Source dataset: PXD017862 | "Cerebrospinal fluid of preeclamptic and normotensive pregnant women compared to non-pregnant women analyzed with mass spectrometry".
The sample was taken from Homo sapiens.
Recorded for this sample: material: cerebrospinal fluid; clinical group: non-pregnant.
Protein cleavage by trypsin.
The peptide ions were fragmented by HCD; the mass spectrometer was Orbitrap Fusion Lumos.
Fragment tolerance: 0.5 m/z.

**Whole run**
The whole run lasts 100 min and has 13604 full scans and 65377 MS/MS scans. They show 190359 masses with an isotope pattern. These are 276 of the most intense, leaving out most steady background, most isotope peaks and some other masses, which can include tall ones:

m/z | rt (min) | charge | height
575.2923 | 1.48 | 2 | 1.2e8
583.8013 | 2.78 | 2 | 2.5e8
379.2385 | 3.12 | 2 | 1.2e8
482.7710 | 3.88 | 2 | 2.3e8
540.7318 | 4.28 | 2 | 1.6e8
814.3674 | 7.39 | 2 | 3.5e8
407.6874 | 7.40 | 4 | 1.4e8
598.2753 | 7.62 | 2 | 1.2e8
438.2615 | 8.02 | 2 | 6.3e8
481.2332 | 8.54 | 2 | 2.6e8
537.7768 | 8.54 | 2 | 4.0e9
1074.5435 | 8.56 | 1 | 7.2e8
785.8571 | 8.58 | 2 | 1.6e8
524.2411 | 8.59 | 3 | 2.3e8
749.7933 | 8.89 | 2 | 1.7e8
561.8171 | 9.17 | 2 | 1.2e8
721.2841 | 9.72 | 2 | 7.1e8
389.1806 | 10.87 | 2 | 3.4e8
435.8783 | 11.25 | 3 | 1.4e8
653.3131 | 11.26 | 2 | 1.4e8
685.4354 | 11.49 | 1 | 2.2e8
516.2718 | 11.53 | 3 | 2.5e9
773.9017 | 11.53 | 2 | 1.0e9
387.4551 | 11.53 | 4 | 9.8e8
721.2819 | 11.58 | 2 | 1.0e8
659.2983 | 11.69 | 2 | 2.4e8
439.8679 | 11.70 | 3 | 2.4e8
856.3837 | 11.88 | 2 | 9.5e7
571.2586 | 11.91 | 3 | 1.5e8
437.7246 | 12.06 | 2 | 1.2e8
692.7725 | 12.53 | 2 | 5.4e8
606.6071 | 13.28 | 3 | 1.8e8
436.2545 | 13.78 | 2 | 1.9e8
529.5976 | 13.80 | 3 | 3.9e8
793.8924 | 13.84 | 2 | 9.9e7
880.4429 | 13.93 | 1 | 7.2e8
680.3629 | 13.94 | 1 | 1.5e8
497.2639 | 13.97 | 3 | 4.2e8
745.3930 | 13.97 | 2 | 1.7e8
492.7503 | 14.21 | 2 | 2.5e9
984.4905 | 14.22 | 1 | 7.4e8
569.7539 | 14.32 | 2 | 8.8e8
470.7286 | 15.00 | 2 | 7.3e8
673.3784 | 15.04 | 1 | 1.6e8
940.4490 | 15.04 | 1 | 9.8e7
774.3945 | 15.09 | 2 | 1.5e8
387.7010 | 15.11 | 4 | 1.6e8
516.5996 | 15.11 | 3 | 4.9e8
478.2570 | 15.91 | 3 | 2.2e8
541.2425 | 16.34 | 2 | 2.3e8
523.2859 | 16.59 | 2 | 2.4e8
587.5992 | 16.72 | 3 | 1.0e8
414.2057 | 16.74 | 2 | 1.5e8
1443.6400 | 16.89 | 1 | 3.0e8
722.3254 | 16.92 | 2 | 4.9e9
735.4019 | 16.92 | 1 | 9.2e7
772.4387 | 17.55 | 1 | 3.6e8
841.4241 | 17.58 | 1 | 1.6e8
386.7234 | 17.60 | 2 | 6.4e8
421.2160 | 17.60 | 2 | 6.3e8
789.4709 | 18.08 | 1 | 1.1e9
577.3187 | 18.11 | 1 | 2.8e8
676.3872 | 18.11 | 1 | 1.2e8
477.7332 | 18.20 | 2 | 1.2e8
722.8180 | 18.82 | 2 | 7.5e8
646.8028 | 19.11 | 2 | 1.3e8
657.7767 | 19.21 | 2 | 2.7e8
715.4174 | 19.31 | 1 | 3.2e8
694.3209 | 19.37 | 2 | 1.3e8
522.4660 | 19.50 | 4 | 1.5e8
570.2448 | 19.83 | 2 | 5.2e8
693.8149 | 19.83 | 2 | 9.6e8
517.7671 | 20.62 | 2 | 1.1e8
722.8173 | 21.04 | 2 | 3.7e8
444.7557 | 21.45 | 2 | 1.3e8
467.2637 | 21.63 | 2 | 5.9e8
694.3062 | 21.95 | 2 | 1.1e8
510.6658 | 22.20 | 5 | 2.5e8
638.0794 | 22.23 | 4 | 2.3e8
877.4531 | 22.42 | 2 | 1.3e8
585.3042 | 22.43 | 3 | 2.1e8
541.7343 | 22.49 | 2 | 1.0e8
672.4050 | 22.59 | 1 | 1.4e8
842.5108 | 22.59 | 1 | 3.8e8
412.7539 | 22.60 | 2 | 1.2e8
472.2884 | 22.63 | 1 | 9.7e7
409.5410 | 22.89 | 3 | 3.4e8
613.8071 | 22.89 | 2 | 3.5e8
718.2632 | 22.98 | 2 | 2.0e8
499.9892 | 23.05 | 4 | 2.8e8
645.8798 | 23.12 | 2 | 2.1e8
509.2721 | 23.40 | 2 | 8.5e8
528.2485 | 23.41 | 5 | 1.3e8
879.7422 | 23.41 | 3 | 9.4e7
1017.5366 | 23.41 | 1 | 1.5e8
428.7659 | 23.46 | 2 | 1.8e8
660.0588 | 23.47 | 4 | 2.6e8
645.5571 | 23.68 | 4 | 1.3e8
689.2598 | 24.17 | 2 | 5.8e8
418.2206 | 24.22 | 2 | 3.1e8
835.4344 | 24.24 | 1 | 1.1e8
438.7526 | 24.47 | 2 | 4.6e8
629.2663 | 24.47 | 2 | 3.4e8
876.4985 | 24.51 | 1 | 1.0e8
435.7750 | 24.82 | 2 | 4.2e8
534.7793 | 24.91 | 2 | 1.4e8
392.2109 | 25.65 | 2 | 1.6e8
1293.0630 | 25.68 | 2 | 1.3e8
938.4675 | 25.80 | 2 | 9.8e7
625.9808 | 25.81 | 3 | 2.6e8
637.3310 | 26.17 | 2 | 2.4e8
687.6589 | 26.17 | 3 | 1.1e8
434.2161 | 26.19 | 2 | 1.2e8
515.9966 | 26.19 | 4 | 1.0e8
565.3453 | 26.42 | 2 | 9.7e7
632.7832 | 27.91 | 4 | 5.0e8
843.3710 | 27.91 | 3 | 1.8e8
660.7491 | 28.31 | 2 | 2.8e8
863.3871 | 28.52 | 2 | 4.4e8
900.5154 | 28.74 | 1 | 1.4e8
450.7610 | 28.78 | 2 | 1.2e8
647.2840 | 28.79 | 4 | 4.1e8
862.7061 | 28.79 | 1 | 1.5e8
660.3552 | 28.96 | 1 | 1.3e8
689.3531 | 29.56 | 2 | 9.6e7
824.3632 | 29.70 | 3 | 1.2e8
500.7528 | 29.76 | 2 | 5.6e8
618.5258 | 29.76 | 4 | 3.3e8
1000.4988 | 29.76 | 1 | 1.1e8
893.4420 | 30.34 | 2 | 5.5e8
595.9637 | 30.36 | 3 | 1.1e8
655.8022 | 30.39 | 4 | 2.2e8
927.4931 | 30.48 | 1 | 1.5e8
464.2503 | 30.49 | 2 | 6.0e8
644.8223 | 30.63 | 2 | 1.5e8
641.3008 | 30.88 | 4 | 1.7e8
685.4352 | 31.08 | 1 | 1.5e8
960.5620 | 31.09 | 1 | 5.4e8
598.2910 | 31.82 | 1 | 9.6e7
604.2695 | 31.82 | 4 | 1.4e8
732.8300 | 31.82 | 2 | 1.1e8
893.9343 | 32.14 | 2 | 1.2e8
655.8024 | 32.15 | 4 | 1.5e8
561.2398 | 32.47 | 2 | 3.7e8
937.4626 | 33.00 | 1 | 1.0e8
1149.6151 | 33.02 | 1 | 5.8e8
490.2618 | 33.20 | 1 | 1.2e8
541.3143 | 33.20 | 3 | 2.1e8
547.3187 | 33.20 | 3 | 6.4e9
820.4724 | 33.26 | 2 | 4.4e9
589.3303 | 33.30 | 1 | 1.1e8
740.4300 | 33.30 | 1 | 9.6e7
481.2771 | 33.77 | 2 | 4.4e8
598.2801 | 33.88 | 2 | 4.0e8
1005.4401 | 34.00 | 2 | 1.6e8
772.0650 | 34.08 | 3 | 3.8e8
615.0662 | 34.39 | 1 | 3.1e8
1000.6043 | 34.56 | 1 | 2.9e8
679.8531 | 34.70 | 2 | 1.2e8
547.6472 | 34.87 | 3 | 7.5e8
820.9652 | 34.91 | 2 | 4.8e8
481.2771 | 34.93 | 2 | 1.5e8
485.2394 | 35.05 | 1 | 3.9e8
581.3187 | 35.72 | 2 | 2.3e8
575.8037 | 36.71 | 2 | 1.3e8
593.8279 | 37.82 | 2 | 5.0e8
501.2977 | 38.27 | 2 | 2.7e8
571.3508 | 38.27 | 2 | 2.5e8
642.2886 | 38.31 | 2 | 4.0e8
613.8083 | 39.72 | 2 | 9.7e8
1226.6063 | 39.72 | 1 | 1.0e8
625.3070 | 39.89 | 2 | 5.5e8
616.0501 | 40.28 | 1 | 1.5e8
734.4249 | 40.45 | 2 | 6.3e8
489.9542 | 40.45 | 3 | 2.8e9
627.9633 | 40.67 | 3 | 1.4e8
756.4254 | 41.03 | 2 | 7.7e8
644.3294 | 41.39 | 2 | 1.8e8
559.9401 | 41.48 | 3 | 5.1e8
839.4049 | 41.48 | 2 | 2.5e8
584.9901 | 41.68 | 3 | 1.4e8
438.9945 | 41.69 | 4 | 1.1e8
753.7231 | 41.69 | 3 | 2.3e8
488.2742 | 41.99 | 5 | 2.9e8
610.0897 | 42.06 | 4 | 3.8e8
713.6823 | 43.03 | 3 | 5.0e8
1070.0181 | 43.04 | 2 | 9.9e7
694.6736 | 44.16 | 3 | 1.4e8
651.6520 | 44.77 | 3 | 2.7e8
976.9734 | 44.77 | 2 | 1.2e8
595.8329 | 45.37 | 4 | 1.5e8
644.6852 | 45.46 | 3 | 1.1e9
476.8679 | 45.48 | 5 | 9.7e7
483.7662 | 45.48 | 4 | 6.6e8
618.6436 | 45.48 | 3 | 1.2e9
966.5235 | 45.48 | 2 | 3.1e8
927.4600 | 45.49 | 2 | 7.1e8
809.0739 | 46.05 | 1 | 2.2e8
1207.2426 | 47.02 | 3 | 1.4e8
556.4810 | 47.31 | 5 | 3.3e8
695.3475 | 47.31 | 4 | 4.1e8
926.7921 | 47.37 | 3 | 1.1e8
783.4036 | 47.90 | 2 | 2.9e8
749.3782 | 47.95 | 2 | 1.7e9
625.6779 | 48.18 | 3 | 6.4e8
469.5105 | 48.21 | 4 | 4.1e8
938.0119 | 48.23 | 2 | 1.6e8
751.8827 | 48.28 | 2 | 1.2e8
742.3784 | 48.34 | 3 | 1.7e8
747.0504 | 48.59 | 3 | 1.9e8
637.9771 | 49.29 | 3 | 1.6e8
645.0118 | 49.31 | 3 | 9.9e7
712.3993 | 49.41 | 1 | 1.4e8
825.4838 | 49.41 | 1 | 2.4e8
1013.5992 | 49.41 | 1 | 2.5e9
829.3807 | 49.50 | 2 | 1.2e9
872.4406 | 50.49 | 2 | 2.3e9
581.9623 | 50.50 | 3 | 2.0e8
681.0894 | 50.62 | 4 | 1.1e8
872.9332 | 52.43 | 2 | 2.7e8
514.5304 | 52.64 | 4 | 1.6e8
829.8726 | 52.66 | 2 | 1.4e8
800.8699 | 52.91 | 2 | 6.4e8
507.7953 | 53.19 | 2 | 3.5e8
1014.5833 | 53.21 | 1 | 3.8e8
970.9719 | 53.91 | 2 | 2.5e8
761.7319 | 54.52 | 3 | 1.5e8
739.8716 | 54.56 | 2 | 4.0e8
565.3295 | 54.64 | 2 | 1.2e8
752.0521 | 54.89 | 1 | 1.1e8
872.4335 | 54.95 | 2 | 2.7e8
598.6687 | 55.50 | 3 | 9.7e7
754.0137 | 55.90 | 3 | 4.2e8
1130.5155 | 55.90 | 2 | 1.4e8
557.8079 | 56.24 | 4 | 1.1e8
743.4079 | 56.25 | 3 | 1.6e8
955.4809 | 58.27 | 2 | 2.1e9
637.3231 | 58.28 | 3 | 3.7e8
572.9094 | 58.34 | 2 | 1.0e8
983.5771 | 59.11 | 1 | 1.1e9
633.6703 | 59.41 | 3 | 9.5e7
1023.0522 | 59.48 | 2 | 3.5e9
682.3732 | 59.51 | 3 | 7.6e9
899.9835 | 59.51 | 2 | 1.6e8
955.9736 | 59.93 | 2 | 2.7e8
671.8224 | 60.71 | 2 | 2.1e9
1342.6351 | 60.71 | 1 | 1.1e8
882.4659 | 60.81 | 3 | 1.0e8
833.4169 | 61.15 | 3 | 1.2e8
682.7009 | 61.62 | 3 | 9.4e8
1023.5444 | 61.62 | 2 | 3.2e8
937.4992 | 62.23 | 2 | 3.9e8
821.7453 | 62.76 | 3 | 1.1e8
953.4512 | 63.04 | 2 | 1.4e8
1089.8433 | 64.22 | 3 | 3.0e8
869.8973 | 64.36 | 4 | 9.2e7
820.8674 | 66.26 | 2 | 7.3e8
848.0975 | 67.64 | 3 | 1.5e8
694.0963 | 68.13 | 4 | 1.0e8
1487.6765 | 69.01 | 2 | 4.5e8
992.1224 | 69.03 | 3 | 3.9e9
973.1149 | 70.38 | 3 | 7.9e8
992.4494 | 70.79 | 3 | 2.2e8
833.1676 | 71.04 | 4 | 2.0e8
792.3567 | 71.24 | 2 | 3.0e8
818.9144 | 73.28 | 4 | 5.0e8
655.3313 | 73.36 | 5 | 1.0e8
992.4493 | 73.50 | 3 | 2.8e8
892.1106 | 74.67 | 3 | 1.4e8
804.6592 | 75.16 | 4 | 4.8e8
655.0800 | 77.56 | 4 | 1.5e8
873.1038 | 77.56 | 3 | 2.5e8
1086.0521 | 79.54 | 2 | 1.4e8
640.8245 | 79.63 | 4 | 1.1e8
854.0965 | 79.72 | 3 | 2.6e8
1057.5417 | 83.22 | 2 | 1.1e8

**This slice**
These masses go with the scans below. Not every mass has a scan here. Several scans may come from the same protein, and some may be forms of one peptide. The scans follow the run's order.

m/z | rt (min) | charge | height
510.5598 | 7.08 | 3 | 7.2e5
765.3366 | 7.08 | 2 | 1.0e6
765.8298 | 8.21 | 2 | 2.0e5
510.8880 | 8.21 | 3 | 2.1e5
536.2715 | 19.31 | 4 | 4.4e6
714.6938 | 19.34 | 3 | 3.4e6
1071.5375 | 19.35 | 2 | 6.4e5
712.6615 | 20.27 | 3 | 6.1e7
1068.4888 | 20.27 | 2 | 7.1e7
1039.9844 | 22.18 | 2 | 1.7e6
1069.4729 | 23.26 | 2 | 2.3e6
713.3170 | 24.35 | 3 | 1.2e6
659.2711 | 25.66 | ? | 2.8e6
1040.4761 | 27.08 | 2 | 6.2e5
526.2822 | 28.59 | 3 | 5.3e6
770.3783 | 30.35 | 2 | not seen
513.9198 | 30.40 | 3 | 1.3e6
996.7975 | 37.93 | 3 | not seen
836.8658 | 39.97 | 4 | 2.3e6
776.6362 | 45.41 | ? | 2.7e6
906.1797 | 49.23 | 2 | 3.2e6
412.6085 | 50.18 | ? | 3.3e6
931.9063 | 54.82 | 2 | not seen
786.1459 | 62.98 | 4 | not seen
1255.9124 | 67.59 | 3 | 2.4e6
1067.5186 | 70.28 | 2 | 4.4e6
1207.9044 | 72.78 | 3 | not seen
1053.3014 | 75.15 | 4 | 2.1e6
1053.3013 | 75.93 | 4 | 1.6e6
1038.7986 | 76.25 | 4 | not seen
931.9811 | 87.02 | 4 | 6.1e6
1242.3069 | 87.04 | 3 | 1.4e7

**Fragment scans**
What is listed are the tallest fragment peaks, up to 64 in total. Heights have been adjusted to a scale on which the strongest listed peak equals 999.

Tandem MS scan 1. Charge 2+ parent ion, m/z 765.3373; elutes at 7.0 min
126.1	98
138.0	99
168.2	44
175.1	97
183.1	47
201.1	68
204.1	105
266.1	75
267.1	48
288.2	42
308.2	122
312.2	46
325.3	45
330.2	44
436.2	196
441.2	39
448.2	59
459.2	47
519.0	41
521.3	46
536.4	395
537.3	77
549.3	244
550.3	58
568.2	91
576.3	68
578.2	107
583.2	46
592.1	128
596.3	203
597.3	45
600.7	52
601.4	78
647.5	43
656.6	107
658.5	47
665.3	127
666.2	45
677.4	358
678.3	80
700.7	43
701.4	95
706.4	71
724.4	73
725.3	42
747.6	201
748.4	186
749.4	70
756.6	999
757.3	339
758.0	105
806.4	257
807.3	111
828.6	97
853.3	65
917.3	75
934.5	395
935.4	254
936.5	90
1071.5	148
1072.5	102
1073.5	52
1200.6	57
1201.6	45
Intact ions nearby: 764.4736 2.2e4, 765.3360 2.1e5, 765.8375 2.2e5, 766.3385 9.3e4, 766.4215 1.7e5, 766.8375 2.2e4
Ion assignments:
p-18^2: 756.6
y7: 934.5
y8^2: 536.4
y5: 677.4
p-17^2: 757.3
y6: 806.4
y7 isotope: 935.4
b5: 596.3
y8: 1071.5
y10^2: 665.3
y6 isotope: 807.3
b5-18: 578.2
y8 isotope: 1072.5
y1: 175.1
a5: 568.2
y5 isotope: 678.3
b6: 724.4
b6-18: 706.4
b2: 201.1
y4: 576.3
b7: 853.3
y3: 448.2
y9: 1200.6
b2-18: 183.1
b4: 459.2
b3-18: 312.2
y9 isotope: 1201.6
b5 isotope: 597.3
b3: 330.2
b6 isotope: 725.3
y2: 288.2
b4-18: 441.2
First choice: EAEEHQETQC[Carbamidomethyl]LR (prob. 99%)

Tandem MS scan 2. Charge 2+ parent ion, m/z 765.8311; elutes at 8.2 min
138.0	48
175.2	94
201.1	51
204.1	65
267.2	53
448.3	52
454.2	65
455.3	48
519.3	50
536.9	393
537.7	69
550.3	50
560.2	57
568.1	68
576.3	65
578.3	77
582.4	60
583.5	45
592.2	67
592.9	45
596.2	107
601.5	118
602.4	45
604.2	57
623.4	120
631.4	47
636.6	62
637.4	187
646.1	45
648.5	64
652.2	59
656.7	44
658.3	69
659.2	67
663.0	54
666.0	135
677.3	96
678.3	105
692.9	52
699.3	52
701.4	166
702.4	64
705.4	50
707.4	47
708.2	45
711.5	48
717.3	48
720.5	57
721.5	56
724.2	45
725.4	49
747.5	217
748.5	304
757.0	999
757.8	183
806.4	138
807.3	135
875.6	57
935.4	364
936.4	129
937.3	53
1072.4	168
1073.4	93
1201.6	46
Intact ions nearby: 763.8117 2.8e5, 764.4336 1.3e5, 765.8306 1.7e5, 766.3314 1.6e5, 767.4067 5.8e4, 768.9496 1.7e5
Compared with scan 1, the neutral mass is about 0.99 Da heavier. The peaks in common include scan 1's b2, b5, y1, y3, y4, y5, y6 and y8^2.
Ion assignments:
p-18^2: 757.0
y8^2: 536.9
y7: 935.4
y8: 1072.4
y11^2: 701.4
y6: 806.4
y10^2: 666.0
y7 isotope: 936.4
y9^2: 601.5
b5: 596.2
y5: 677.3
y1: 175.2
y8 isotope: 1073.4
b5-18: 578.3
a5: 568.1
y4: 576.3
y3: 448.3
b2: 201.1
b6: 725.4
y9: 1201.6
First choice: EAEEHQ[Deamidated]ETQC[Carbamidomethyl]LR (prob. 90%); else EAEEHQETQ[Deamidated]C[Carbamidomethyl]LR (prob. 5%)
Same sequence; the site is what is uncertain.

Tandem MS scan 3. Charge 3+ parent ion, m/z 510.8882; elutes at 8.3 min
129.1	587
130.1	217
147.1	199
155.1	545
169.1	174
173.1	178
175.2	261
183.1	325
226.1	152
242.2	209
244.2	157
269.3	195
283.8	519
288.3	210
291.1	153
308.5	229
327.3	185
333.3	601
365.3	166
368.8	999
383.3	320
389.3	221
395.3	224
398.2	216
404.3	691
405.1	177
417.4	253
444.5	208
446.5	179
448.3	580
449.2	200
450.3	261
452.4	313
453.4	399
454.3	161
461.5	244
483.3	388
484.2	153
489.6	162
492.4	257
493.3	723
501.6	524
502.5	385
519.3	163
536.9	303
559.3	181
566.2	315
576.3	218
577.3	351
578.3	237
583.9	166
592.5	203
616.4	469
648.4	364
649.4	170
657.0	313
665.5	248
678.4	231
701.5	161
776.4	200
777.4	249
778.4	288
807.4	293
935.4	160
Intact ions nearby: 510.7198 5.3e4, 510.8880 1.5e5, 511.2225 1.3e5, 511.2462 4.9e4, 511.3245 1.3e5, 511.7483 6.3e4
Same neutral mass as scan 2, in a different charge state and at about the same time. A modification may sit on another residue here, which would move the fragments between the two sites. Recurring here: scan 2's y1, y3, y7, y8^2 and y11^2.
Ion assignments:
y6^2: 404.3
y3: 448.3
y4: 577.3
b2-18: 183.1
y8^2: 536.9
y6: 807.4
y1: 175.2
y5: 678.4
y2: 288.3
y10^3: 444.5
y3 isotope: 449.2
y4-18: 559.3
a2: 173.1
y11^2: 701.5
y7: 935.4
First choice: EAEEHQETQ[Deamidated]C[Carbamidomethyl]LR (prob. 95%)

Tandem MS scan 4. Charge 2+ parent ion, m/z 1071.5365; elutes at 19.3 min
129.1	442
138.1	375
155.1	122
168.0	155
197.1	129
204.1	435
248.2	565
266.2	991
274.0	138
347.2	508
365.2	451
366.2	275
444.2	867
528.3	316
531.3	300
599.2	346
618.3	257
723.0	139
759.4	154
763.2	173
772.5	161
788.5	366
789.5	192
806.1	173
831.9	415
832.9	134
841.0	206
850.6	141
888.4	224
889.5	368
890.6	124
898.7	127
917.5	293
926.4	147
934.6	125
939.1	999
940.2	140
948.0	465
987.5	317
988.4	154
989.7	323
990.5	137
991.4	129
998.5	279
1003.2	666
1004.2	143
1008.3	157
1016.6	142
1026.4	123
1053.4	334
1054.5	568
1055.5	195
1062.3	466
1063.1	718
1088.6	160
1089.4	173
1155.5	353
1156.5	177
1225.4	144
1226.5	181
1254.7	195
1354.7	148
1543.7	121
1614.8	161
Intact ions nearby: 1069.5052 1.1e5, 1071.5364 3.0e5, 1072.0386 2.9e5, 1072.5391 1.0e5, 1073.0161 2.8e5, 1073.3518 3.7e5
Ion assignments:
y17^2: 939.1
b2: 266.2
y4: 444.2
y18^2: 1003.2
y10: 1054.5
y2: 248.2
y3: 347.2
p-18^2: 1062.3
b17^2: 948.0
b3: 365.2
y1-18: 129.1
y16^2: 889.5
y8: 788.5
y11: 1155.5
b5: 599.2
b8: 987.5
b4: 528.3
y5: 531.3
y9: 917.5
b18^2: 998.5
y6: 618.3
b7: 888.4
y10 isotope: 1055.5
y12: 1254.7
y8 isotope: 789.5
y11 isotope: 1156.5
y15: 1614.8
y14^2: 772.5
b9: 1088.6
b8 isotope: 988.4
b6: 759.4
b11: 1354.7
b10: 1225.4
b16^2: 898.7
y14: 1543.7
First choice: HKVYAC[Carbamidomethyl]EVTHQ[Deamidated]GLSSPVTK (prob. 98%)

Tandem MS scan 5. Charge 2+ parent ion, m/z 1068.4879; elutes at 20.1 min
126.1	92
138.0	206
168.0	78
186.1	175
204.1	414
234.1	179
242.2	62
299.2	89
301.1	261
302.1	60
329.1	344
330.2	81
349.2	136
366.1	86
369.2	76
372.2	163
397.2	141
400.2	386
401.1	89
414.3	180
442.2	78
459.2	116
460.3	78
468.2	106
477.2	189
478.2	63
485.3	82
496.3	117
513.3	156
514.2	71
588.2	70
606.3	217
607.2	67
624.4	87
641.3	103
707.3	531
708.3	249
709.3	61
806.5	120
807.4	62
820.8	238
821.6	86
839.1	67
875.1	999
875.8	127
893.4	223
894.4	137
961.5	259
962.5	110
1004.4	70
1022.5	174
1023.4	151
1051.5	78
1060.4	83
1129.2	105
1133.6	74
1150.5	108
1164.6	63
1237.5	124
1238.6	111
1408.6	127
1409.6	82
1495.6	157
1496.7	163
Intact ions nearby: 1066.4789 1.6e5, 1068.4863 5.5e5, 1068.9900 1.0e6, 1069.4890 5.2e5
Ion assignments:
y6: 707.3
b4: 400.2
b3: 329.1
a3: 301.1
y18^2: 961.5
y6 isotope: 708.3
y8: 893.4
y5: 606.3
y4: 477.2
y2: 234.1
y9: 1022.5
y14 isotope: 1496.7
a4: 372.2
y14: 1495.6
b5: 513.3
y8 isotope: 894.4
y3: 349.2
y13: 1408.6
y11: 1237.5
y7: 806.5
b5-17: 496.3
y4-18: 459.2
y11 isotope: 1238.6
y10: 1150.5
b6: 641.3
b4 isotope: 401.1
b6-17: 624.4
p-17^2: 1060.4
y13 isotope: 1409.6
a5: 485.3
y10-17: 1133.6
b5 isotope: 514.2
y9-18: 1004.4
y5-18: 588.2
y5 isotope: 607.2
y4 isotope: 478.2
y7 isotope: 807.4
First choice: VDNALQSGNSQESVTEQDSK (prob. 99%)

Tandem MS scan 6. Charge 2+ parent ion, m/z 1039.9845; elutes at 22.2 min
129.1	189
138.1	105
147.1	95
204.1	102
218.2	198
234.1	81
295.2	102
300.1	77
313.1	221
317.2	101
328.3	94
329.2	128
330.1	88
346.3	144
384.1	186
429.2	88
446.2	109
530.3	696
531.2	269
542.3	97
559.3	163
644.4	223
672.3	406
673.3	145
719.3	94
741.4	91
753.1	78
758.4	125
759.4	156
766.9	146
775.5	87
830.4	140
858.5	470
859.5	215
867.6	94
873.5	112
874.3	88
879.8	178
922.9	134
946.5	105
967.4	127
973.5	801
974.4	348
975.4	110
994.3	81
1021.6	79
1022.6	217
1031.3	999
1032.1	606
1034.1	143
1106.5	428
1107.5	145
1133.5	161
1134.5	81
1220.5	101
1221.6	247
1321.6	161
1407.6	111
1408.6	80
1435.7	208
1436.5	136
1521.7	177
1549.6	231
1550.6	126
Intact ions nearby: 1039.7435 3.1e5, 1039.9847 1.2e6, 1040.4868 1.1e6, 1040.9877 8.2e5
Ion assignments:
p-18^2: 1031.3
b8: 973.5
y5: 530.3
b7: 858.5
y10: 1106.5
b5: 672.3
b8 isotope: 974.4
y5 isotope: 531.2
y11: 1221.6
b13: 1549.6
y6: 644.4
b12: 1435.7
y2: 218.2
y1-18: 129.1
a13: 1521.7
b4: 559.3
b9: 1133.5
b11: 1321.6
b6: 759.4
b5 isotope: 673.3
y10 isotope: 1107.5
y3: 346.3
a7: 830.4
b12 isotope: 1436.5
y3-17: 329.2
b13 isotope: 1550.6
y7: 758.4
y13: 1407.6
b3: 446.2
y9: 946.5
b10: 1220.5
b2: 317.2
b4-17: 542.3
y1: 147.1
y3-18: 328.3
b15^2: 867.6
b6-18 or y7-17: 741.4
b3-17: 429.2
b13^2: 775.5
b9 isotope: 1134.5
y13 isotope: 1408.6
b2-17: 300.1
First choice: C[Carbamidomethyl]REILSVDC[Carbamidomethyl]STNNPSQAK (prob. 99%)

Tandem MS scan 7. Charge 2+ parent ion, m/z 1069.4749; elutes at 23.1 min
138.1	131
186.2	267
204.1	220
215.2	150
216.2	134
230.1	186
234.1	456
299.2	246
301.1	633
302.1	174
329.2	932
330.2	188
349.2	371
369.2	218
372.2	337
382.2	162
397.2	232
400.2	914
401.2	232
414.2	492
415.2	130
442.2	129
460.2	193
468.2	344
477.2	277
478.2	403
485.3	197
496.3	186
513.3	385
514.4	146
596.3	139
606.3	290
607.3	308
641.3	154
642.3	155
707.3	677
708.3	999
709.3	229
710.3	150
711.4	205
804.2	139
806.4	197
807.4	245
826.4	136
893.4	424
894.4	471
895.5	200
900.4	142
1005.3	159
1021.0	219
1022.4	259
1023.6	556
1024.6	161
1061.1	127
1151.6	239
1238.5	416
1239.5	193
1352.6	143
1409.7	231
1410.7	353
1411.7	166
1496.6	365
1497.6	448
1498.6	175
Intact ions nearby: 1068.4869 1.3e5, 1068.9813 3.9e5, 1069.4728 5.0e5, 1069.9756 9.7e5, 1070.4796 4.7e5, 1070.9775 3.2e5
Ion assignments:
y6: 708.3
b3: 329.2
b4: 400.2
a3: 301.1
y9: 1023.6
y8: 894.4
y2: 234.1
y14: 1497.6
y11: 1238.5
y4: 478.2
b5: 513.3
y3: 349.2
y13: 1410.7
a4: 372.2
y5: 607.3
y7: 807.4
y10: 1151.6
b4 isotope: 401.2
y6 isotope: 709.3
b7-17: 711.4
y8 isotope: 895.5
a5: 485.3
y11 isotope: 1239.5
y4-18: 460.2
b5-17: 496.3
y14 isotope: 1498.6
y13 isotope: 1411.7
b4-18: 382.2
y9 isotope: 1024.6
b6: 641.3
b2: 215.2
b5 isotope: 514.4
b9: 900.4
First choice: VDNALQSGN[Deamidated]SQESVTEQ[Deamidated]DSK (prob. 40%); else VDNALQ[Deamidated]SGNSQESVTEQ[Deamidated]DSK (prob. 35%); else VDNALQSGN[Deamidated]SQ[Deamidated]ESVTEQDSK (prob. 10%); else VDNALQ[Deamidated]SGNSQ[Deamidated]ESVTEQDSK (prob. 10%)
Same sequence; the site is what is uncertain.

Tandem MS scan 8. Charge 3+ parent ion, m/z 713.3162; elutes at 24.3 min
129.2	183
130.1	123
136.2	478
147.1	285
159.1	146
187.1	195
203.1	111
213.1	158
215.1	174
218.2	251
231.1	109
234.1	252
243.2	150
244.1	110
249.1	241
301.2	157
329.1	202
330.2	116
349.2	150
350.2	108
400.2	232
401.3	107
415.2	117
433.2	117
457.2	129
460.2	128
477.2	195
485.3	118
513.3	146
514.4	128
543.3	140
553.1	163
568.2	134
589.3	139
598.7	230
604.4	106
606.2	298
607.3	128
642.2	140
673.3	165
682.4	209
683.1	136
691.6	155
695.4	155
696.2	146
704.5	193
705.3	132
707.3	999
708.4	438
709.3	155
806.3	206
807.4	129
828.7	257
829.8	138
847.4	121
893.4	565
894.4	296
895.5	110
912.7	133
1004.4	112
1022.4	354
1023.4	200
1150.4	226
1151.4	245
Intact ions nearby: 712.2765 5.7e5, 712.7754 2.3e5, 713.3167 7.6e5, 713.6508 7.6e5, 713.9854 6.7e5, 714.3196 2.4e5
Ion assignments:
y6: 707.3
y8: 893.4
y6 isotope: 708.4
y9: 1022.4
y5: 606.2
y8 isotope: 894.4
y1: 147.1
y2: 234.1
y10: 1151.4
b4: 400.2
y7: 806.3
b3: 329.1
y9 isotope: 1023.4
a2: 187.1
y4: 477.2
b2: 215.1
a3: 301.2
y3: 349.2
b5: 513.3
b6: 642.2
y7 isotope: 807.4
y4-17: 460.2
y5 isotope: 607.3
b10-18^2 or a5: 485.3
y9-18: 1004.4
First choice: VDNALQ[Deamidated]SGNSQ[Deamidated]ESVTEQDSK (prob. 25%); else VDNALQ[Deamidated]SGN[Deamidated]SQESVTEQDSK (prob. 25%); else VDN[Deamidated]ALQSGNSQ[Deamidated]ESVTEQDSK (prob. 20%); else VDN[Deamidated]ALQSGN[Deamidated]SQESVTEQDSK (prob. 20%)
Same sequence; the site is what is uncertain.

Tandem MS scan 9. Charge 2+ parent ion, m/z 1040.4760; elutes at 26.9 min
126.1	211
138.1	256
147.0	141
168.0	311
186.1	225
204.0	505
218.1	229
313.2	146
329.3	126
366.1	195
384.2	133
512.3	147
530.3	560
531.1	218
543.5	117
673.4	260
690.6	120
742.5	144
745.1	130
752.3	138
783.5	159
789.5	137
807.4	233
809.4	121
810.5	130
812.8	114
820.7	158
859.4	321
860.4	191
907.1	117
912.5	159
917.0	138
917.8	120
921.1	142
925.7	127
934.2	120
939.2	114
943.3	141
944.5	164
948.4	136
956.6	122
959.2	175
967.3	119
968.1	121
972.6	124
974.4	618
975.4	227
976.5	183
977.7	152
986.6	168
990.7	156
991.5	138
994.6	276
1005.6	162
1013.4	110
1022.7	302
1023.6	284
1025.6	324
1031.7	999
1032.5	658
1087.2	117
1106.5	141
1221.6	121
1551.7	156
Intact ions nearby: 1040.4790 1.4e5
Ion assignments: none made
First choice: not identified

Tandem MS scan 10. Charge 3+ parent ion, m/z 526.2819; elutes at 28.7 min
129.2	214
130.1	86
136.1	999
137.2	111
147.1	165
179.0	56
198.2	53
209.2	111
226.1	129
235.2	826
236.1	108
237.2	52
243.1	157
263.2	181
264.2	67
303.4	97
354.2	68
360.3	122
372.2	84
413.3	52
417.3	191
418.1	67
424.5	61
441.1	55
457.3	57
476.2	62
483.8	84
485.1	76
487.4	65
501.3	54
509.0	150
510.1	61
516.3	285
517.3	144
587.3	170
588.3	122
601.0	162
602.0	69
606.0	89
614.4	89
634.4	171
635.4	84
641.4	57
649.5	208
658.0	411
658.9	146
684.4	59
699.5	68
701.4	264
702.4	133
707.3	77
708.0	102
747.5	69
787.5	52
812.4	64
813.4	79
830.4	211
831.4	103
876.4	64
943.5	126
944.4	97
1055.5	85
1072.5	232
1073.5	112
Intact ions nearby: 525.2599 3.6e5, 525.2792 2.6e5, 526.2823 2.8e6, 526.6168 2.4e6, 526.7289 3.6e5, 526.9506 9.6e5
Ion assignments:
Y immonium: 136.1
a2: 235.2
y12^2: 658.0
y5: 516.3
y7: 701.4
y10: 1072.5
y8: 830.4
y4: 417.3
b2: 263.2
b5: 634.4
y6: 587.3
y1: 147.1
y11^2: 601.0
y7 isotope: 702.4
y9: 943.5
y10 isotope: 1073.5
y4^2: 209.2
y8 isotope: 831.4
y9 isotope: 944.4
y10-17: 1055.5
b5 isotope: 635.4
y8-17: 813.4
b6: 747.5
y4 isotope: 418.1
b7: 876.4
y7-17: 684.4
First choice: YVNKEIQ[Deamidated]NAVNGVK (prob. 75%); else YVNKEIQN[Deamidated]AVNGVK (prob. 15%); else YVNKEIQNAVN[Deamidated]GVK (prob. 5%)
Same sequence; the site is what is uncertain.

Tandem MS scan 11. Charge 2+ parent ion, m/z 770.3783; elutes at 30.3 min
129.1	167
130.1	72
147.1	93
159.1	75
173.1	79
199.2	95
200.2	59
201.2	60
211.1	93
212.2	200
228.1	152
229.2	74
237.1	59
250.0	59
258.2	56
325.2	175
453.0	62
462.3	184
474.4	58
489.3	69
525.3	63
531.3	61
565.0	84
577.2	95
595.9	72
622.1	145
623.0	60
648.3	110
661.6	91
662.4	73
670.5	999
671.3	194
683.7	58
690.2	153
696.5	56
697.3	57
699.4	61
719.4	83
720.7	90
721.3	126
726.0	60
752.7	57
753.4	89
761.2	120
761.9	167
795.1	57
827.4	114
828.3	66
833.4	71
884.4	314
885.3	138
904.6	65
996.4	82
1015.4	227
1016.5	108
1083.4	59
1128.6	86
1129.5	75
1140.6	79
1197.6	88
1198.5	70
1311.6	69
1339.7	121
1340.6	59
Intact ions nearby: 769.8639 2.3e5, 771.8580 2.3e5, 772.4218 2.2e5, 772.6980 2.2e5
Ion assignments:
y12^2: 670.5
y8: 884.4
y9: 1015.4
y6: 690.2
y11^2: 622.1
y8 isotope: 885.3
y13^2: 721.3
y12: 1339.7
p-18^2: 761.2
y7: 827.4
y9 isotope: 1016.5
y5: 577.2
y10: 1128.6
y10^2: 565.0
a2: 173.1
y10 isotope: 1129.5
b8-17: 833.4
y7 isotope: 828.3
b5: 525.3
b2: 201.2
y12 isotope: 1340.6
First choice: VTPNLMGHLCGNQR (prob. 99%)

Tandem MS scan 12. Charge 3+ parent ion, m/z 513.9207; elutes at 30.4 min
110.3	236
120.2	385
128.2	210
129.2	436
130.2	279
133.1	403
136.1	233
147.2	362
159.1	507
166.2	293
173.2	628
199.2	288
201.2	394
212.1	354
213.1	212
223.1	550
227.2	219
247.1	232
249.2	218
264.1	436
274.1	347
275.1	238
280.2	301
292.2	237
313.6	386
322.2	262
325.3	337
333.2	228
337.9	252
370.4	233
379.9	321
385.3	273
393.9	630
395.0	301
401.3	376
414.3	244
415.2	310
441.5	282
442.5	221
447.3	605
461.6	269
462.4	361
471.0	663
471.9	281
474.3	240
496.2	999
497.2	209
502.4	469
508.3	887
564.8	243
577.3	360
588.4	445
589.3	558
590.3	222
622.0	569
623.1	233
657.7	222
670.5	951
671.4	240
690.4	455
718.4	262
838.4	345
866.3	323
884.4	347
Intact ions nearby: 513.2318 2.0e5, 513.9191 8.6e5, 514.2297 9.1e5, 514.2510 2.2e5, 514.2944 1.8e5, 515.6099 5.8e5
Same neutral mass as scan 11, at another charge and at about the same time. Recurring here: scan 11's b2, y5, y6, y8, y10^2, y11^2 and y12^2.
Ion assignments:
y12^2: 670.5
a2: 173.2
y11^2: 622.0
y6: 690.4
b2: 201.2
y5: 577.3
y8: 884.4
y11^3: 415.2
y7^2: 414.3
y10^2: 564.8
y4: 474.3
H immonium: 110.3
First choice: VTPNLMGHLCGNQR (prob. 99%)

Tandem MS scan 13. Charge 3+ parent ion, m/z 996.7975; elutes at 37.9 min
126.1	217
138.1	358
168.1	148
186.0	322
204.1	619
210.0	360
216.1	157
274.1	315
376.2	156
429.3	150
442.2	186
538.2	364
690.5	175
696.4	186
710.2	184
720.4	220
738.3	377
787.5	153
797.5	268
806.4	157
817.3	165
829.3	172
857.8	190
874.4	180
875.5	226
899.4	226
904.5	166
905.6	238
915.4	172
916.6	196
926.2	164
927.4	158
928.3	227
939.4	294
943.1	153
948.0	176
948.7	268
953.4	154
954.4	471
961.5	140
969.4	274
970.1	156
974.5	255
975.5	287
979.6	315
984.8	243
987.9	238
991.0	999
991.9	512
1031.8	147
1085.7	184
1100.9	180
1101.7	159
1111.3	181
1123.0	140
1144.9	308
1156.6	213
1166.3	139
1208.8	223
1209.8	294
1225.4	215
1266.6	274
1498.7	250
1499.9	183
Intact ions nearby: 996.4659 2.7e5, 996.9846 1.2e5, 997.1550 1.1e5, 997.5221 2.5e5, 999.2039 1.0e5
Ion assignments:
p-18^3: 991.0
y2^2: 138.1
b16^2 or b8-18: 939.4
a11: 1266.6
b14-18^2: 797.5
b23^3: 905.6
y15^2: 899.4
b21^2: 1225.4
y9: 1111.3
b14^2: 806.4
y3: 376.2
y16^2: 943.1
b18^2: 1031.8
y19^2: 1123.0
First choice: SRWQEGNVFSCSVMHEALHNHYTQK (prob. 98%)

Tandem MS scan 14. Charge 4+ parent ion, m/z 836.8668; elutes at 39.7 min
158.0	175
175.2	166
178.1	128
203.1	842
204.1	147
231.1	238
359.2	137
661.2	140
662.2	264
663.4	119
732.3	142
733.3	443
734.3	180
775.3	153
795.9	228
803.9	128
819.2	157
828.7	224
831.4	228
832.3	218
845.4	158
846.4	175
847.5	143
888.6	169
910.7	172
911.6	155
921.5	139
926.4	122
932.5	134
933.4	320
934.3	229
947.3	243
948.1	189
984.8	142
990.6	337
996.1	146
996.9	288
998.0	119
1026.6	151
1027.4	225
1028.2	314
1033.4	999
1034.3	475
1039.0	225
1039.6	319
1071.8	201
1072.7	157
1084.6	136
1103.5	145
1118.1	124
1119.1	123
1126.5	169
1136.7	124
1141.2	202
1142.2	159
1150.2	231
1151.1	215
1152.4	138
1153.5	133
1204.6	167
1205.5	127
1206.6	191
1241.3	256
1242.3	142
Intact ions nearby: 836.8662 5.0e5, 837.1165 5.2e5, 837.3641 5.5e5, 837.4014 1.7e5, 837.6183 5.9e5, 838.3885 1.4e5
Ion assignments:
a2: 203.1
y6: 733.3
y8: 933.4
y5: 662.2
b2: 231.1
b19^2: 1150.2
y8 isotope: 934.3
y26^3: 1039.0
b19-18^2: 1141.2
b20^2: 1206.6
y6 isotope: 734.3
y1-17: 158.0
y7: 846.4
y23^3: 910.7
y11: 1204.6
y1: 175.2
b16-18^2: 1026.6
y10: 1103.5
b3: 359.2
y21^3: 803.9
y11 isotope: 1205.5
y20^2: 1136.7
y5 isotope: 663.4
First choice: MVQEQC[Carbamidomethyl]C[Carbamidomethyl]HSQLEELHC[Carbamidomethyl]ATGISLANEQ[Deamidated]DR (prob. 55%); else MVQEQC[Carbamidomethyl]C[Carbamidomethyl]HSQLEELHC[Carbamidomethyl]ATGISLAN[Deamidated]EQDR (prob. 35%)
Same sequence; the site is what is uncertain.

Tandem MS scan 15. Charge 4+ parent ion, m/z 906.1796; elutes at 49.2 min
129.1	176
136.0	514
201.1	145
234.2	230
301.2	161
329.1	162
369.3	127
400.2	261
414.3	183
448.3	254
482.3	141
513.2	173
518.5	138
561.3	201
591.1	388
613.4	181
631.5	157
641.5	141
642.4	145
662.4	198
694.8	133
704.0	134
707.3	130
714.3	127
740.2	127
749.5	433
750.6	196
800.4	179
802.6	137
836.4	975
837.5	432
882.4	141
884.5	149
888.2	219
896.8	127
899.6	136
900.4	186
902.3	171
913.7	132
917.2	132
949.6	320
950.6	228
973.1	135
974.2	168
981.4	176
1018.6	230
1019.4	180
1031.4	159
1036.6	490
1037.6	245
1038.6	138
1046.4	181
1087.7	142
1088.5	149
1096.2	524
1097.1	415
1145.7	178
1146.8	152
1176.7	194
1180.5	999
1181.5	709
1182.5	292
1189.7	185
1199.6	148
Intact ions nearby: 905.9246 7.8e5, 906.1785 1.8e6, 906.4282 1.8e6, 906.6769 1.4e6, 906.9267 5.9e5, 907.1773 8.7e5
Ion assignments:
y8: 836.4
y20^2: 1096.2
Y immonium: 136.0
y10: 1036.6
y7: 749.5
y8 isotope: 837.5
y9: 949.6
b4: 400.2
y4: 448.3
y10 isotope: 1037.6
y2: 234.2
y10-18: 1018.6
y9 isotope: 950.6
y5: 561.3
y6: 662.4
y7 isotope: 750.6
y22^2: 1189.7
y10-18 isotope: 1019.4
y18^2: 981.4
y1-18: 129.1
b5: 513.2
b3: 329.1
a3: 301.2
y11: 1199.6
b9-17: 882.4
y17^2: 917.2
First choice: VDNALQSGNSQESVTEQ[Deamidated]DSKDSTYSLSSTLTLSK via the M+1 peak (prob. 70%); else VDNALQ[Deamidated]SGNSQESVTEQDSKDSTYSLSSTLTLSK via the M+1 peak (prob. 20%)

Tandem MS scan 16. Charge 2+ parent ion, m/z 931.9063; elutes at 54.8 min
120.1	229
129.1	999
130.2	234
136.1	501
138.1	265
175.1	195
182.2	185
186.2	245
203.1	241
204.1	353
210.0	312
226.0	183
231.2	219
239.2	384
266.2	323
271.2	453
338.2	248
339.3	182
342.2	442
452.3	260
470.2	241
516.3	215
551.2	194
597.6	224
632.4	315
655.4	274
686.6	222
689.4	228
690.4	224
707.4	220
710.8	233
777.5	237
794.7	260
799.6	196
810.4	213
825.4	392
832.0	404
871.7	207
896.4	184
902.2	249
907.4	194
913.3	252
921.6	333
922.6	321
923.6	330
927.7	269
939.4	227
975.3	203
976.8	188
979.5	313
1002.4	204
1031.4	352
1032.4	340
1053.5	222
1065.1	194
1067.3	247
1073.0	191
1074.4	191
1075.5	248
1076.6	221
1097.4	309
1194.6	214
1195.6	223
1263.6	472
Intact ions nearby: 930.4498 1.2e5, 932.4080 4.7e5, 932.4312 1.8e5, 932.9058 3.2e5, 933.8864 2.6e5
Ion assignments:
Y immonium: 136.1
b12-18: 1263.6
b3: 271.2
b4: 342.2
y2: 239.2
b10: 1031.4
b7: 655.4
b5-18: 452.3
y3: 338.2
b5: 470.2
b11: 1194.6
y1: 182.2
First choice: AAQAQGQSC[Carbamidomethyl]EYSLMVGY (prob. 99%)

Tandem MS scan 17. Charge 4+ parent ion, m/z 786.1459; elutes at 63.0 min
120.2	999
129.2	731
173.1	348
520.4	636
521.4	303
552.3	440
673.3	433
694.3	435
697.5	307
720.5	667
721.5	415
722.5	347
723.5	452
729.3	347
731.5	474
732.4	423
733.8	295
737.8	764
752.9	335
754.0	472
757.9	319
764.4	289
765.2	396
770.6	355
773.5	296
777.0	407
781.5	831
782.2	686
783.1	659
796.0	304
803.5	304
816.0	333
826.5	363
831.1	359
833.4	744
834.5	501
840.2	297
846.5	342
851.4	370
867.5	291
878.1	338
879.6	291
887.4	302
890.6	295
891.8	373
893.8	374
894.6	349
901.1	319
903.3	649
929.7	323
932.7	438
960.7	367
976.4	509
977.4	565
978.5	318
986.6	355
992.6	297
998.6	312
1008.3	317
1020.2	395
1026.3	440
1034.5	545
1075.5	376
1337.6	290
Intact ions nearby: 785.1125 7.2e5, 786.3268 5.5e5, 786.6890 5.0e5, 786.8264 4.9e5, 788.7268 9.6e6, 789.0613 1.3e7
Ion assignments:
F immonium: 120.2
y6: 720.5
y16^2: 903.3
y4: 520.4
y18^2: 1034.5
b9: 976.4
y8: 932.7
b6: 673.3
b10: 1075.5
y17^2: 960.7
b18^2: 986.6
b2-18: 173.1
b12: 1337.6
b21-18^3: 764.4
First choice: SCRPNDVTCVFDPVHTISHTVISLPTFR (prob. 90%)

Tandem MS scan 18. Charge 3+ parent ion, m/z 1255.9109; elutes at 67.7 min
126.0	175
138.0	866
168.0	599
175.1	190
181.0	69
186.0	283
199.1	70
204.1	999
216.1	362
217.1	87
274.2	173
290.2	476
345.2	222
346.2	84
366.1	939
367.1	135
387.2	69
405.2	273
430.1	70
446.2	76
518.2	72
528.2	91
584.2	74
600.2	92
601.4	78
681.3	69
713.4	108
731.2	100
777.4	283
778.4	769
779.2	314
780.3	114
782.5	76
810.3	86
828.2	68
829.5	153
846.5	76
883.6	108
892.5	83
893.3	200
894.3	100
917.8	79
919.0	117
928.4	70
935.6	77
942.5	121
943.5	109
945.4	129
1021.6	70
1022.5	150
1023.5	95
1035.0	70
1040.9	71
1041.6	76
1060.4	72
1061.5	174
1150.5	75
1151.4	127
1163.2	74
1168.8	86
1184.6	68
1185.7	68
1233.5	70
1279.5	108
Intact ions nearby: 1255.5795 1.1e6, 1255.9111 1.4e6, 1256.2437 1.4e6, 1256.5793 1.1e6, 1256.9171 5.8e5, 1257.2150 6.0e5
Ion assignments:
b7^2: 366.1
y6: 778.4
y2: 290.2
b2: 216.1
y6 isotope: 779.2
y3: 405.2
b3: 345.2
y7: 893.3
y1: 175.1
y8: 1022.5
b9: 945.4
y10: 1279.5
b7-18: 713.4
y14^2: 883.6
b7: 731.2
y7 isotope: 894.3
y8 isotope: 1023.5
b6-18: 600.2
y19^2: 1168.8
b4: 446.2
b8: 846.5
y9: 1150.5
y17^2: 1060.4
y4: 518.2
b9-17: 928.4
b2-17: 199.1
y3-18: 387.2
y5: 681.3
First choice: SQETGDLDVGGLQETDKIIEVEEEQEDPYLN[Deamidated]DR via the M+1 peak (prob. 90%)

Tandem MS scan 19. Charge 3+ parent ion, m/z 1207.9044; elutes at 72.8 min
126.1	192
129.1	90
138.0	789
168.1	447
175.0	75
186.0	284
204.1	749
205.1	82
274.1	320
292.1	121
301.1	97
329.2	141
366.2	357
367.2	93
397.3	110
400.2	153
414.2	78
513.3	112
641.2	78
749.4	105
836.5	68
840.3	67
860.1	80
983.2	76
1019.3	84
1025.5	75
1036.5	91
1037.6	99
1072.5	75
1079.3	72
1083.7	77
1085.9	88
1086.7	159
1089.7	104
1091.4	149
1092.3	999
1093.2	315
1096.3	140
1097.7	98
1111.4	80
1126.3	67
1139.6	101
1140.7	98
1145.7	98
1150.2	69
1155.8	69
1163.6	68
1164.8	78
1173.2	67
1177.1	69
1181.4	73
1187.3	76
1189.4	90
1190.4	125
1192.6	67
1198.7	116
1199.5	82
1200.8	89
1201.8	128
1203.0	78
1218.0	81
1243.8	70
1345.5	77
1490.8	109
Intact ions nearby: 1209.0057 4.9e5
Ion assignments:
y31-18^3 or b31^3: 1092.3
b4: 400.2
b3: 329.2
y20^2: 1096.3
p-18^3: 1201.8
b5: 513.3
y28^2: 1490.8
y7: 749.4
y21^2: 1145.7
a3: 301.1
y10: 1036.5
y1-18: 129.1
y22^2: 1189.4
b6: 641.2
y8: 836.5
First choice: VDNALQSGN[Deamidated]SQESVTEQDSKDSTYSLSSTLTLSK via the M+1 peak (prob. 65%); else VDNALQSGNSQESVTEQ[Deamidated]DSKDSTYSLSSTLTLSK via the M+1 peak (prob. 25%)

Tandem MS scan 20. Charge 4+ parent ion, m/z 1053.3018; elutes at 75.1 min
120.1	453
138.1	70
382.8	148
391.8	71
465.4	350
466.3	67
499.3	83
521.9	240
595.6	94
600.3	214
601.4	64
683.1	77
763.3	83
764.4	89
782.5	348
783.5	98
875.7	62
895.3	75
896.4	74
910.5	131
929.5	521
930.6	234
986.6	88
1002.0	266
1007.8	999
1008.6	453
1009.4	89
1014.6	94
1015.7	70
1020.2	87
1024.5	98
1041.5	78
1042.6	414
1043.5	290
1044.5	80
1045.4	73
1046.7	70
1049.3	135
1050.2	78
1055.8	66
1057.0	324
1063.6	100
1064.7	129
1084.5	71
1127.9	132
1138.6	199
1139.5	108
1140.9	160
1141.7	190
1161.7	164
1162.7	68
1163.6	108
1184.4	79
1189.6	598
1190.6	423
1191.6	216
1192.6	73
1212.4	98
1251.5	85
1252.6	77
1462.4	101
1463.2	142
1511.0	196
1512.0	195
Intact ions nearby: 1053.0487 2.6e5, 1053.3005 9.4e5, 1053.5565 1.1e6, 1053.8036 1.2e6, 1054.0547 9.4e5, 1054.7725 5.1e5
Ion assignments:
y27^3: 1007.8
b11: 1189.6
b9: 929.5
F immonium: 120.1
b11 isotope: 1190.6
b10 or b19^2: 1042.6
b9^2: 465.4
b8: 782.5
b10^2: 521.9
b9 isotope: 930.6
y5: 600.3
y9: 1138.6
y27^2: 1511.0
a11: 1161.7
y20^2: 1127.9
y7: 910.5
y9 isotope: 1139.5
y26^2: 1462.4
y19^2: 1063.6
y8: 1024.5
b8 isotope: 783.5
b11^2: 595.6
a10: 1014.6
b8-18: 764.4
y18^2: 1020.2
y10: 1251.5
b5: 499.3
y6: 763.3
y21^2: 1184.4
y11^2: 683.1
y10 isotope: 1252.6
b8^2: 391.8
y5 isotope: 601.4
y23^3: 875.7
First choice: RTVAAPSVFIFPPSDEQLKSGTASVVC[Carbamidomethyl]LLNNFYPREAK via the M+1 peak (prob. 90%)

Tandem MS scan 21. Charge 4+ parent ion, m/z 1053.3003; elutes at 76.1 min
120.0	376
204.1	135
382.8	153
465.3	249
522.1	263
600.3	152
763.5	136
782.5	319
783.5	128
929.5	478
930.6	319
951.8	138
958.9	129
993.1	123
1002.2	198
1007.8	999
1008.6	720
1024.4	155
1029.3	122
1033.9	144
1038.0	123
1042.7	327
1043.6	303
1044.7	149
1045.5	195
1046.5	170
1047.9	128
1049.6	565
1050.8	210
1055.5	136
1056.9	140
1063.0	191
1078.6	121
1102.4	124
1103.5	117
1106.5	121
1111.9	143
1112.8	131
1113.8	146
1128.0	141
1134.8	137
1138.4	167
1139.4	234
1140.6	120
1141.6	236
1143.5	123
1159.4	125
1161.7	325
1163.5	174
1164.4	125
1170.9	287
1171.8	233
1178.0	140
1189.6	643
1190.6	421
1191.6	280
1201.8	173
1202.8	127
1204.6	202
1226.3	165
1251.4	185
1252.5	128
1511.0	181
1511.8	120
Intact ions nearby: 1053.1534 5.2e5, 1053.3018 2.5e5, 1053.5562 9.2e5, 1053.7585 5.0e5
Ion assignments:
y27^3: 1007.8
b11: 1189.6
b9: 929.5
b11 isotope: 1190.6
F immonium: 120.0
b10 or b19^2: 1042.7
a11: 1161.7
b9 isotope: 930.6
b8: 782.5
b10^2: 522.1
b9^2: 465.3
y10: 1251.4
y27^2: 1511.0
y9: 1138.4
y8: 1024.4
y5: 600.3
y20^2: 1128.0
y6: 763.5
b8 isotope: 783.5
y10 isotope: 1252.5
First choice: RTVAAPSVFIFPPSDEQLKSGTASVVC[Carbamidomethyl]LLNNFYPREAK via the M+1 peak (prob. 65%); else RTVAAPSVFIFPPSDEQLKSGTASVVC[Carbamidomethyl]LLN[Deamidated]NFYPREAK (prob. 15%); else none of these (prob. 20%)
The extra dalton could be deamidation or an isotope peak.

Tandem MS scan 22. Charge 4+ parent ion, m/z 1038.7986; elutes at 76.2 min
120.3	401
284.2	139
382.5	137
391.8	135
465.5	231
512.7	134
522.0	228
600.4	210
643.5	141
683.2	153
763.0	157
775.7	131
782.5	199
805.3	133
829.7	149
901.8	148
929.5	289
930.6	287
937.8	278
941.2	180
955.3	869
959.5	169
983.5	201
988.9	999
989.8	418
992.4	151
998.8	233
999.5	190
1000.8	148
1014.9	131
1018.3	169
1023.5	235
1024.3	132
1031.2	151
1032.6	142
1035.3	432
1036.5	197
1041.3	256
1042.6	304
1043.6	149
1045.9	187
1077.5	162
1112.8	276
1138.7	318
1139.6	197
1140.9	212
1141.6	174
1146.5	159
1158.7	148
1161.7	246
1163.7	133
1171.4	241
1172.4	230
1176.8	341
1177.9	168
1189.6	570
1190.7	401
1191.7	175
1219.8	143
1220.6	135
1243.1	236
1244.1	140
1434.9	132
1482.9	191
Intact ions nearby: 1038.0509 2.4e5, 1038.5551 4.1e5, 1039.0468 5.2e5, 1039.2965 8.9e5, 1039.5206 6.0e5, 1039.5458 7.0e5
Ion assignments:
y27^3: 988.9
b11: 1189.6
y19^2: 1035.3
b11 isotope: 1190.7
F immonium: 120.3
y9: 1138.7
b10 or b19^2: 1042.6
b9: 929.5
a11: 1161.7
b9^2: 465.5
b10^2: 522.0
y5: 600.4
b8: 782.5
y9 isotope: 1139.6
b7 or y11^2: 683.2
y22^2: 1219.8
y6^2: 382.5
b8^2: 391.8
First choice: RTVAAPSVFIFPPSDEQLKSGTASVVCLLNNFYPREAK (prob. 90%)

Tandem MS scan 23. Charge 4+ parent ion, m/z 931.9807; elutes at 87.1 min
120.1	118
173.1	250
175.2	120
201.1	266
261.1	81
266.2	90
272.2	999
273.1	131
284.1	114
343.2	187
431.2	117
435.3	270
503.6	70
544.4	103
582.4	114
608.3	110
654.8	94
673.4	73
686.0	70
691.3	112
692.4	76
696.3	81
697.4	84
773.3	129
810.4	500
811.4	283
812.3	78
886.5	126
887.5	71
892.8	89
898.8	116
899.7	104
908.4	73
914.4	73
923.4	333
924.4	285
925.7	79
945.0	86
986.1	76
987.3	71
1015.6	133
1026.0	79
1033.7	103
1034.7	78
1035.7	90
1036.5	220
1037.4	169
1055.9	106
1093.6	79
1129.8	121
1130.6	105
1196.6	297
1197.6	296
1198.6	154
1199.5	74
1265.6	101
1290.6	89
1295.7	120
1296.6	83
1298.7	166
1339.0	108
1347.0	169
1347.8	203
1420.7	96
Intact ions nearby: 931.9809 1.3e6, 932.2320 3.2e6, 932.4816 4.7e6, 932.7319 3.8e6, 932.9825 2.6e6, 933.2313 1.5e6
Ion assignments:
y2 or b3: 272.2
y6: 810.4
y7: 923.4
y9: 1196.6
y6 isotope: 811.4
y3: 435.3
b2: 201.1
a2: 173.1
y8 or b20^2: 1036.5
b4: 343.2
y24^2: 1347.0
b10-18: 1015.6
b8: 773.3
b9: 886.5
y10: 1295.7
y1: 175.2
F immonium: 120.1
y4: 582.4
b7-18: 608.3
b25^2: 1265.6
y25^2: 1420.7
y10 isotope: 1296.6
y5: 696.3
b9 isotope: 887.5
First choice: TVAAPSVFIFPPSDEQLKSGTASVVC[Carbamidomethyl]LLNNFYPR (prob. 99%)

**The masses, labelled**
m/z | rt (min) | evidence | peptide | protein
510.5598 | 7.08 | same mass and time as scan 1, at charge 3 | EAEEHQETQC[Carbamidomethyl]LR | RARRES2
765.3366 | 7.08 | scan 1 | EAEEHQETQC[Carbamidomethyl]LR | RARRES2
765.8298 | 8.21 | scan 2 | EAEEHQ[Deamidated]ETQC[Carbamidomethyl]LR (site uncertain) | RARRES2
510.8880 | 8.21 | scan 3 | EAEEHQETQ[Deamidated]C[Carbamidomethyl]LR | RARRES2
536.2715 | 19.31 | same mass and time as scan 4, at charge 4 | HKVYAC[Carbamidomethyl]EVTHQ[Deamidated]GLSSPVTK | IGKC (or a close relative)
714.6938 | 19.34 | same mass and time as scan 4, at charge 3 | HKVYAC[Carbamidomethyl]EVTHQ[Deamidated]GLSSPVTK | IGKC (or a close relative)
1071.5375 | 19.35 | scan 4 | HKVYAC[Carbamidomethyl]EVTHQ[Deamidated]GLSSPVTK | IGKC (or a close relative)
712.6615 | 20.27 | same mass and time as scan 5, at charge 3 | VDNALQSGNSQESVTEQDSK | IGKC (or a close relative)
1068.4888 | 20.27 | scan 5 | VDNALQSGNSQESVTEQDSK | IGKC (or a close relative)
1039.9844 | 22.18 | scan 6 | C[Carbamidomethyl]REILSVDC[Carbamidomethyl]STNNPSQAK | CLU
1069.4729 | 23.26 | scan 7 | VDNALQSGN[Deamidated]SQESVTEQ[Deamidated]DSK (site uncertain) | IGKC (or a close relative)
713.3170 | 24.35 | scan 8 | VDNALQ[Deamidated]SGNSQ[Deamidated]ESVTEQDSK (site uncertain) | IGKC (or a close relative)
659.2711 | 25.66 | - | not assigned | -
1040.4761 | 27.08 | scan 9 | not assigned | -
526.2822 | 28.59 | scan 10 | YVNKEIQ[Deamidated]NAVNGVK (site uncertain) | CLU
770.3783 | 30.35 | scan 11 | VTPNLMGHLCGNQR | ECM1
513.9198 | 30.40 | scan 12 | VTPNLMGHLCGNQR | ECM1
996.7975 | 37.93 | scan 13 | SRWQEGNVFSCSVMHEALHNHYTQK | IGHG4
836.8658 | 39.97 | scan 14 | MVQEQC[Carbamidomethyl]C[Carbamidomethyl]HSQLEELHC[Carbamidomethyl]ATGISLANEQ[Deamidated]DR (site uncertain) | FBLN1
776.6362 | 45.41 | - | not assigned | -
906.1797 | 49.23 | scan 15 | VDNALQSGNSQESVTEQ[Deamidated]DSKDSTYSLSSTLTLSK via the M+1 peak (uncertain) | IGKC (or a close relative)
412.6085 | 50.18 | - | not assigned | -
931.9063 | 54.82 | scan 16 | AAQAQGQSC[Carbamidomethyl]EYSLMVGY | FBLN1
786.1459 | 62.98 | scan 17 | SCRPNDVTCVFDPVHTISHTVISLPTFR | FBLN1
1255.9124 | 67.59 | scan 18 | SQETGDLDVGGLQETDKIIEVEEEQEDPYLN[Deamidated]DR via the M+1 peak | FBLN1
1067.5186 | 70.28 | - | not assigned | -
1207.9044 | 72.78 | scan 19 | VDNALQSGN[Deamidated]SQESVTEQDSKDSTYSLSSTLTLSK via the M+1 peak (uncertain) | IGKC (or a close relative)
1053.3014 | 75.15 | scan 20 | RTVAAPSVFIFPPSDEQLKSGTASVVC[Carbamidomethyl]LLNNFYPREAK via the M+1 peak | IGKC
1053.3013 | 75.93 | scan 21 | RTVAAPSVFIFPPSDEQLKSGTASVVC[Carbamidomethyl]LLNNFYPREAK via the M+1 peak (uncertain) | IGKC, if the peptide is right
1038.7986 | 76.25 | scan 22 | RTVAAPSVFIFPPSDEQLKSGTASVVCLLNNFYPREAK | IGKC
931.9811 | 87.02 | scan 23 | TVAAPSVFIFPPSDEQLKSGTASVVC[Carbamidomethyl]LLNNFYPR | IGKC (or a close relative)
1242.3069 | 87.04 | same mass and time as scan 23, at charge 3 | TVAAPSVFIFPPSDEQLKSGTASVVC[Carbamidomethyl]LLNNFYPR | IGKC (or a close relative)

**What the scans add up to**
- Scans 4, 5, 7, 8, 15, 19, 20, 22 and 23: 5 peptides of Immunoglobulin kappa constant (IGKC, P01834). These scans cover residues 1-38, 43-76 and 82-100 of its 107 residues. 4 of the peptides could also come from a close relative. Scan 21 may belong here too.
- Scans 6 and 10: 2 peptides of Clusterin (CLU, P10909). These scans cover residues 41-54 and 305-322 of its 449 residues.
- Scans 14, 16, 17 and 18: 4 peptides of Fibulin-1 (FBLN1, P23142). These scans cover residues 63-90, 118-134, 147-179 and 580-607 of its 703 residues.